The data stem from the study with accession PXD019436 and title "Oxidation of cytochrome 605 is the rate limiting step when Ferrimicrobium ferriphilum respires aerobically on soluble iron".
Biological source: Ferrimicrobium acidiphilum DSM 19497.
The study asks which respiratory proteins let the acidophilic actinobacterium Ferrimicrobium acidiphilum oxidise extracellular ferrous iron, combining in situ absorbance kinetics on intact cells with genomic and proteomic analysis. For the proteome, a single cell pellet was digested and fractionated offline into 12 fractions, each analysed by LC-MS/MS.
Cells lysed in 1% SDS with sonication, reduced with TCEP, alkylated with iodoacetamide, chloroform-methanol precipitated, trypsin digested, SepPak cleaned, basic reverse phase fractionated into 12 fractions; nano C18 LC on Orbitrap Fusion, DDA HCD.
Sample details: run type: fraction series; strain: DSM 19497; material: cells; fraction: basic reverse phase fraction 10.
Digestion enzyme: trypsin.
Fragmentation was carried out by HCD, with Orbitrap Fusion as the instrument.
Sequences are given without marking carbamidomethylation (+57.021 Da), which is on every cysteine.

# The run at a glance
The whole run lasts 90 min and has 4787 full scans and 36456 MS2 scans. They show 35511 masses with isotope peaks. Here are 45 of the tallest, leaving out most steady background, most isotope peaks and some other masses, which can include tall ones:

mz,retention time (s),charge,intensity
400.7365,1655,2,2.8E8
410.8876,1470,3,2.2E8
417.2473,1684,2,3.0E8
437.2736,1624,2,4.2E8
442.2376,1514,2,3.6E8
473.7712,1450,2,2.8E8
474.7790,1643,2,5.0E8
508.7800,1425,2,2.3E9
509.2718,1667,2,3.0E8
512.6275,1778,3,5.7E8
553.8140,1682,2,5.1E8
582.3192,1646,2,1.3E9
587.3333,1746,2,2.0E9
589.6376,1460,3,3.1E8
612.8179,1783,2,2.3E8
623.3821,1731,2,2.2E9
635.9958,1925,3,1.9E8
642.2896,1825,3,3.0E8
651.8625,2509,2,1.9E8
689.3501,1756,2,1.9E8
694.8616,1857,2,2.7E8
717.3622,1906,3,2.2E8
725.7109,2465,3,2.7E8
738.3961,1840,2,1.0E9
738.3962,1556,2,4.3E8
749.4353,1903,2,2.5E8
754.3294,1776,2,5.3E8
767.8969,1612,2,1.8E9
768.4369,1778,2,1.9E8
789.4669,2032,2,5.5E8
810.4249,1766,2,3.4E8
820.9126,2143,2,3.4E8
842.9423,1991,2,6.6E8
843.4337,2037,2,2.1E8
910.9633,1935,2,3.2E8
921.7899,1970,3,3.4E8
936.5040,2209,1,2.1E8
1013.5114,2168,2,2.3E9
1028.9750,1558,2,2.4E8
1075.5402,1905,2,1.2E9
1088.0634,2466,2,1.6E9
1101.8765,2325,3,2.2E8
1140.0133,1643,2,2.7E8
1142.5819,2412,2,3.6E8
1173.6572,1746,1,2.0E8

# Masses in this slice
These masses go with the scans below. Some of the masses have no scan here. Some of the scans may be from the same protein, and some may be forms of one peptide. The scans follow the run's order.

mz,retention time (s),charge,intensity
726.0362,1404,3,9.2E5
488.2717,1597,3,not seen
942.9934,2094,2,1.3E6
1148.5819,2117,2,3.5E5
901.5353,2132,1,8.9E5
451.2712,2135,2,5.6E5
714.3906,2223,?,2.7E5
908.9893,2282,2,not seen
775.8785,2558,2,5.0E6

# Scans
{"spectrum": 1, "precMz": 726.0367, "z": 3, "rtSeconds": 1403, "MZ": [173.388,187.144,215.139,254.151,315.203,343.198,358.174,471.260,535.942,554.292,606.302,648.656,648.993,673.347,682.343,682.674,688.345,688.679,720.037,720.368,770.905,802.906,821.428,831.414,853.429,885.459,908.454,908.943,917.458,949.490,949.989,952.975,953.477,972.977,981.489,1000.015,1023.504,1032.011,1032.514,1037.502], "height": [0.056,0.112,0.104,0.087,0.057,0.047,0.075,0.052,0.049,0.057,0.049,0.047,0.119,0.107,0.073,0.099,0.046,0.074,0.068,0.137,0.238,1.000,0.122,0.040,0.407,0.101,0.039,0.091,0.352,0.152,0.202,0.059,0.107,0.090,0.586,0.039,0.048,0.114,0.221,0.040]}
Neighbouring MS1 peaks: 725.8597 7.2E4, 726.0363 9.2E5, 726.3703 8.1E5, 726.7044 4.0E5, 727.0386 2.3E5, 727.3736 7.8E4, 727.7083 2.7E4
Marked peaks:
* 802.906 = y14^2
* 917.458 = y16^2 +QT
* 952.975 = y17^2 +A
* 981.489 = y18^2 +G
* 1032.011 = y19^2 +T
* 215.139 = b2 +IT
* 343.198 = b4 +GA
* 471.260 = b5 +Q
* 853.429 = b16^2
* 688.345 = y12-H2O^2
* 770.905 = y14-CH4SO^2
* 885.459 = y16-CH4SO^2
* 908.454 = y16-H2O^2
* 908.943 = y16-NH3^2
* 949.490 = y18-CH4SO^2
* 972.977 = y18-NH3^2
* 1000.015 = y19-CH4SO^2
* 1023.504 = y19-NH3^2
* 254.151 = b3-H2O
* 554.292 = b6-H2O
* 187.144 = a2
* 315.203 = a4
* 720.037 = p-H2O^3
* 720.368 = p-NH3^3
* 358.174 = int(TGAQ)
* 949.989 = y18-CH4SO^2 iso1
* 953.477 = y17^2 iso1
* 1032.514 = y19^2 iso1
First choice: ITGAQTPNAIM[Oxidation]GYTNRPQAR (90%)
From: N,N-dimethylformamidase beta subunit-like C-terminal domain-containing protein (FEAC_25180, A0A0D8FRJ6)

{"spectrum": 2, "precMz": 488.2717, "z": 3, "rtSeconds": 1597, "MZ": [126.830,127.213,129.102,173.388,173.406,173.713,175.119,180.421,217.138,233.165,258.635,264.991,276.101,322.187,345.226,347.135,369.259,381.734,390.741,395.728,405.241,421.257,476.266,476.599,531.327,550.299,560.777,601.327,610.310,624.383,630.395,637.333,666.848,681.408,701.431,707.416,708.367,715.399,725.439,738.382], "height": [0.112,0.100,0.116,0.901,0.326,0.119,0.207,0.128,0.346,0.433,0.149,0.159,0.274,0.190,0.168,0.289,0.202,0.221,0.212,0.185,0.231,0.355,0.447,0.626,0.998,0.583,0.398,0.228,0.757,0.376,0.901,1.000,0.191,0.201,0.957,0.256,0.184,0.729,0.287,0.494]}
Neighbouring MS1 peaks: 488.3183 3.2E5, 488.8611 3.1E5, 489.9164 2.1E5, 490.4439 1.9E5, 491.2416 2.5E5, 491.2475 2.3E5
Marked peaks:
* 175.119 = y1 +R
* 322.187 = y2 +F
* 421.257 = y3 +V
* 550.299 = y4 +E
* 637.333 = y5 +S
* 738.382 = y6 +T
* 369.259 = b3 +LRV
* 624.383 = b6 +PTG
* 725.439 = b7 +T
* 666.848 = y12-NH3^2
* 707.416 = b7-H2O
First choice: LRVPTGTTSEVFR (99%)
From: Chemotaxis phosphatase CheX-like domain-containing protein (FEAC_12450, A0A0D8FUY2)

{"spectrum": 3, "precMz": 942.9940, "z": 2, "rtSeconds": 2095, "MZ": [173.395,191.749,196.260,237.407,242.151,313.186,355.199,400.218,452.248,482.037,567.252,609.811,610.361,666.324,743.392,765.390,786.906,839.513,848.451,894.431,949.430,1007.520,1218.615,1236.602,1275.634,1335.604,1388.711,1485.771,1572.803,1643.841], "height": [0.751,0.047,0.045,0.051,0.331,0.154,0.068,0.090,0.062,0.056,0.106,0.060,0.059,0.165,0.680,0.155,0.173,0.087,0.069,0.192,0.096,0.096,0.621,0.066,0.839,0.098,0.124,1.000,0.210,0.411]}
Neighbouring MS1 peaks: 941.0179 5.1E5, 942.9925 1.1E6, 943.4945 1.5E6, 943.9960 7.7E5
Marked peaks:
* 567.252 = y4
* 666.324 = y5 +V
* 765.390 = y6 +V
* 894.431 = y7 +E
* 1007.520 = y8 +L
* 1218.615 = y10 +PN
* 609.811 = y10^2
* 1275.634 = y11 +G
* 1388.711 = y12 +L
* 1485.771 = y13 +P
* 743.392 = y13^2
* 1572.803 = y14 +S
* 786.906 = y14^2
* 1643.841 = y15 +A
* 242.151 = b2 +LQ
* 313.186 = b3 +A
* 400.218 = b4 +S
* 610.361 = b6 +PL
* 355.199 = int(SPLG)
First choice: LQASPLGPNLEVVNYRD (99%)
From: N,N-dimethylformamidase beta subunit-like C-terminal domain-containing protein (FEAC_25180, A0A0D8FRJ6)

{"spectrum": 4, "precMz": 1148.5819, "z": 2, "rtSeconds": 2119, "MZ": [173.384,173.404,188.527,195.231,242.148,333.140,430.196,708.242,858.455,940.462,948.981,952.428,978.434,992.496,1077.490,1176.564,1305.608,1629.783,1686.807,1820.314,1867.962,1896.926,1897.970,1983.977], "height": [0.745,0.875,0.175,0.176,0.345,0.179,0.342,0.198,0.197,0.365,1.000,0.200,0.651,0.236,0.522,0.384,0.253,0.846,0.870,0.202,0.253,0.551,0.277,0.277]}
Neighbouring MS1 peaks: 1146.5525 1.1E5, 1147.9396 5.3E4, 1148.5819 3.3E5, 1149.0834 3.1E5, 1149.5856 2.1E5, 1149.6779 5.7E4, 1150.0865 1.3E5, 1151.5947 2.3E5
Relative to scan 3, this peptide measures about 411.18 Da heavier. Shared peaks include scan 3's b2. Shifted by that mass: that scan's y4 to 978.434 (y8 here), y5 to 1077.490 (y9 here), y6 to 1176.564 (y10 here), y7 to 1305.608 (y11 here), y10 to 1629.783 (y14 here).
Marked peaks:
* 333.140 = y3 +QAD
* 430.196 = y4 +P
* 978.434 = y8
* 1077.490 = y9 +V
* 1176.564 = y10 +V
* 1305.608 = y11 +E
* 1629.783 = y14 +PNL
* 1686.807 = y15 +G
* 1896.926 = y17 +PL
* 948.981 = y17^2
* 1983.977 = y18 +S
* 992.496 = y18^2
* 242.148 = b2 +LQ
* 940.462 = y17-NH3^2
First choice: LQASPLGPNLEVVNYRDPQAD (99%)
From: N,N-dimethylformamidase beta subunit-like C-terminal domain-containing protein (FEAC_25180, A0A0D8FRJ6)

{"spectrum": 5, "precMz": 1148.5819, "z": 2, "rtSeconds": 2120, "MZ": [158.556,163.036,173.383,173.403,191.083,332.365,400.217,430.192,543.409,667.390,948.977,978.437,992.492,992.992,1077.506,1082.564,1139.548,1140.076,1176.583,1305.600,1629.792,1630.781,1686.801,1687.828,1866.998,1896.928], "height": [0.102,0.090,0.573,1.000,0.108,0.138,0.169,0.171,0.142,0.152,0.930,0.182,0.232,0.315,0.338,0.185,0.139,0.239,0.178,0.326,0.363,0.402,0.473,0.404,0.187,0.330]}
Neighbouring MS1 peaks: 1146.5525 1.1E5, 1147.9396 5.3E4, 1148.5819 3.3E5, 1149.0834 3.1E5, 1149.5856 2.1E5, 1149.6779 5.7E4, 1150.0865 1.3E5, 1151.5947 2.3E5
The same precursor as scan 4 and at about the same time. The peaks in common include that scan's y9, y10, y11, y14, y15, y17, y17^2 and y18^2.
Marked peaks:
* 430.192 = y4
* 978.437 = y8
* 1077.506 = y9 +V
* 1176.583 = y10 +V
* 1305.600 = y11 +E
* 1629.792 = y14 +PNL
* 1686.801 = y15 +G
* 1896.928 = y17 +PL
* 948.977 = y17^2
* 992.492 = y18^2 +S
* 400.217 = b4
* 667.390 = b7 +PLG
* 1866.998 = b17
* 1140.076 = p-NH3^2
* 992.992 = y18^2 iso1
First choice: LQASPLGPNLEVVNYRDPQAD (90%)
From: N,N-dimethylformamidase beta subunit-like C-terminal domain-containing protein (FEAC_25180, A0A0D8FRJ6)

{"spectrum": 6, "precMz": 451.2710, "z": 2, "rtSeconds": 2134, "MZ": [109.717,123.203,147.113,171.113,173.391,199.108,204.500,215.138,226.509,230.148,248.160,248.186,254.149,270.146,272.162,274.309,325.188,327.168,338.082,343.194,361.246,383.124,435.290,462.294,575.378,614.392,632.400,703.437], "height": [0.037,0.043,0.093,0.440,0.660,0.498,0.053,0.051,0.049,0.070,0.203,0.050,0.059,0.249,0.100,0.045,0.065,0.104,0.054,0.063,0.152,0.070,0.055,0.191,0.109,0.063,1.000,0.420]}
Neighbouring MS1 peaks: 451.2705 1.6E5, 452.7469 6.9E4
Marked peaks:
* 147.113 = y1 +K
* 248.160 = y2 +T
* 361.246 = y3 +I
* 462.294 = y4 +T
* 575.378 = y5 +L
* 632.400 = y6 +G
* 703.437 = y7 +A
* 199.108 = b2 +[Formyl]-GI
* 270.146 = b3 +A
* 327.168 = b4 +G
* 230.148 = y2-H2O
* 614.392 = y6-H2O
* 171.113 = a2
* 215.138 = int(LT)
* 254.149 = int(GLT-H2O)
* 272.162 = int(GLT)
First choice: [Formyl]-GIAGLTITK (90%)
From: Uncharacterized protein (FEAC_00890, A0A0D8FYY8)

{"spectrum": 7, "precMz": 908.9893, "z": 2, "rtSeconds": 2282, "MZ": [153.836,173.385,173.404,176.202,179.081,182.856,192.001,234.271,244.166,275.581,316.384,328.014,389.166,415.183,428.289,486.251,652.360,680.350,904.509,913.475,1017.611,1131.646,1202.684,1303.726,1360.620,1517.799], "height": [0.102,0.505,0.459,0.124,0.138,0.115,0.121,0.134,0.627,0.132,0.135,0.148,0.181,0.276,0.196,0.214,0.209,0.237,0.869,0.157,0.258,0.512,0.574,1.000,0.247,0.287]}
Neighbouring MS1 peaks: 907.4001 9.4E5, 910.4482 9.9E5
Marked peaks:
* 244.166 = y2 +PK
* 428.289 = y4 +AI
* 904.509 = y8
* 1017.611 = y9 +I
* 1131.646 = y10 +N
* 1202.684 = y11 +A
* 1303.726 = y12 +T
* 652.360 = y12^2
* 1517.799 = y14 +DV
* 415.183 = b4
* 913.475 = b9
First choice: IGEDVTANIYVVDAIPK (99%)
From: DNA ligase (ligA, A0A0D8FYL9)

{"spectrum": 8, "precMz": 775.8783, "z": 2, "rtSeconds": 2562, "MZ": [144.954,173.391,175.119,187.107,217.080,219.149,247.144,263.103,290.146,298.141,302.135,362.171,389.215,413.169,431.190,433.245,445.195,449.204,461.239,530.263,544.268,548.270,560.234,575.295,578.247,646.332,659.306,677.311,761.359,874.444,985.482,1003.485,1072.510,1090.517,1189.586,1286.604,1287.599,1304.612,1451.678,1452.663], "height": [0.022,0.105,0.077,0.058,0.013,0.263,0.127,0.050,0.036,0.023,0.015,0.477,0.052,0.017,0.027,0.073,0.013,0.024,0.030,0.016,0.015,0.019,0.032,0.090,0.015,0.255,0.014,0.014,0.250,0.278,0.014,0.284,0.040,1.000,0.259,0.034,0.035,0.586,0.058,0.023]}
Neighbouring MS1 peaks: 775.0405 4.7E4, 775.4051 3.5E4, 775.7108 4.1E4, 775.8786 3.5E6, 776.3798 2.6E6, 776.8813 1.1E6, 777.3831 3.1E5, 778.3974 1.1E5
Marked peaks:
* 175.119 = y1 +R
* 290.146 = y2 +D
* 389.215 = y3 +V
* 575.295 = y4 +W
* 646.332 = y5 +A
* 761.359 = y6 +D
* 874.444 = y7 +L
* 1003.485 = y8 +E
* 1090.517 = y9 +S
* 1189.586 = y10 +V
* 1304.612 = y11 +D
* 1451.678 = y12 +F
* 247.144 = b2 +VF
* 362.171 = b3 +D
* 461.239 = b4 +V
* 548.270 = b5 +S
* 677.311 = b6 +E
* 985.482 = y8-H2O
* 1072.510 = y9-H2O
* 1286.604 = y11-H2O
* 530.263 = b5-H2O
* 659.306 = b6-H2O
* 219.149 = a2
* 433.245 = a4
* 187.107 = int(VS)
* 217.080 = int(SE)
* 263.103 = int(FD)
* 302.135 = int(DVS)
* 445.195 = int(SELD)
* 449.204 = int(FDVS)
* 1287.599 = y11-H2O iso1
First choice: VFDVSELDAWVDR (99%)
From: DNA ligase (ligA, A0A0D8FYL9)

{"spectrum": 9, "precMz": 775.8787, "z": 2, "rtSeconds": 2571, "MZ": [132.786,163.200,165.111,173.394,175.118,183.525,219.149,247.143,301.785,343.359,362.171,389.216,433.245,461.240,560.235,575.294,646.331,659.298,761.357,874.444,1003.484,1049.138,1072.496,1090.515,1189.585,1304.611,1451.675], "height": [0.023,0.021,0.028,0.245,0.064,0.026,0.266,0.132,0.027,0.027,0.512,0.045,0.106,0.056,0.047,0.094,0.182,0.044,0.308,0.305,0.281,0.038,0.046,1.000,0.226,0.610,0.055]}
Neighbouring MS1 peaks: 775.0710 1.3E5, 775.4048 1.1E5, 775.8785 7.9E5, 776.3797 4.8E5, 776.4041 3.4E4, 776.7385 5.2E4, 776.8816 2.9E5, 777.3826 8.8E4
The same precursor as scan 8 and at about the same time. Recurring here: scan 8's y5, y6, y7, y8, y9, y10, y11 and y12.
Marked peaks:
* 175.118 = y1 +R
* 389.216 = y3 +VD
* 575.294 = y4 +W
* 646.331 = y5 +A
* 761.357 = y6 +D
* 874.444 = y7 +L
* 1003.484 = y8 +E
* 1090.515 = y9 +S
* 1189.585 = y10 +V
* 1304.611 = y11 +D
* 1451.675 = y12 +F
* 247.143 = b2 +VF
* 362.171 = b3 +D
* 461.240 = b4 +V
* 1072.496 = y9-H2O
* 659.298 = b6-H2O
* 219.149 = a2
* 433.245 = a4
First choice: VFDVSELDAWVDR (99%)
From: DNA ligase (ligA, A0A0D8FYL9)

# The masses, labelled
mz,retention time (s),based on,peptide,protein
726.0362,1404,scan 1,ITGAQTPNAIM[Oxidation]GYTNRPQAR,"N,N-dimethylformamidase beta subunit-like C-terminal domain-containing protein (A0A0D8FRJ6)"
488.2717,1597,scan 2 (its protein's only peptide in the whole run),LRVPTGTTSEVFR,Chemotaxis phosphatase CheX-like domain-containing protein (A0A0D8FUY2) (rests on one peptide)
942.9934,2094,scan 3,LQASPLGPNLEVVNYRD,"N,N-dimethylformamidase beta subunit-like C-terminal domain-containing protein (A0A0D8FRJ6)"
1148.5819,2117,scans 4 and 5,LQASPLGPNLEVVNYRDPQAD,"N,N-dimethylformamidase beta subunit-like C-terminal domain-containing protein (A0A0D8FRJ6)"
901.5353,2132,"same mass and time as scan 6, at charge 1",[Formyl]-GIAGLTITK,Uncharacterized protein (A0A0D8FYY8)
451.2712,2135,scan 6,[Formyl]-GIAGLTITK,Uncharacterized protein (A0A0D8FYY8)
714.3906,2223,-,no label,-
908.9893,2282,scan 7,IGEDVTANIYVVDAIPK,ligA
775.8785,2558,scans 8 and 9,VFDVSELDAWVDR,ligA

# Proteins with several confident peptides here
- Scans 1, 3, 4 and 5: 3 peptides of N,N-dimethylformamidase beta subunit-like C-terminal domain-containing protein (FEAC_25180, A0A0D8FRJ6). These scans cover residues 88-107 and 346-366 of its 542 residues.
- Scans 7, 8 and 9: 2 peptides of DNA ligase (ligA, A0A0D8FYL9). These scans cover residues 82-94 and 136-152 of its 654 residues.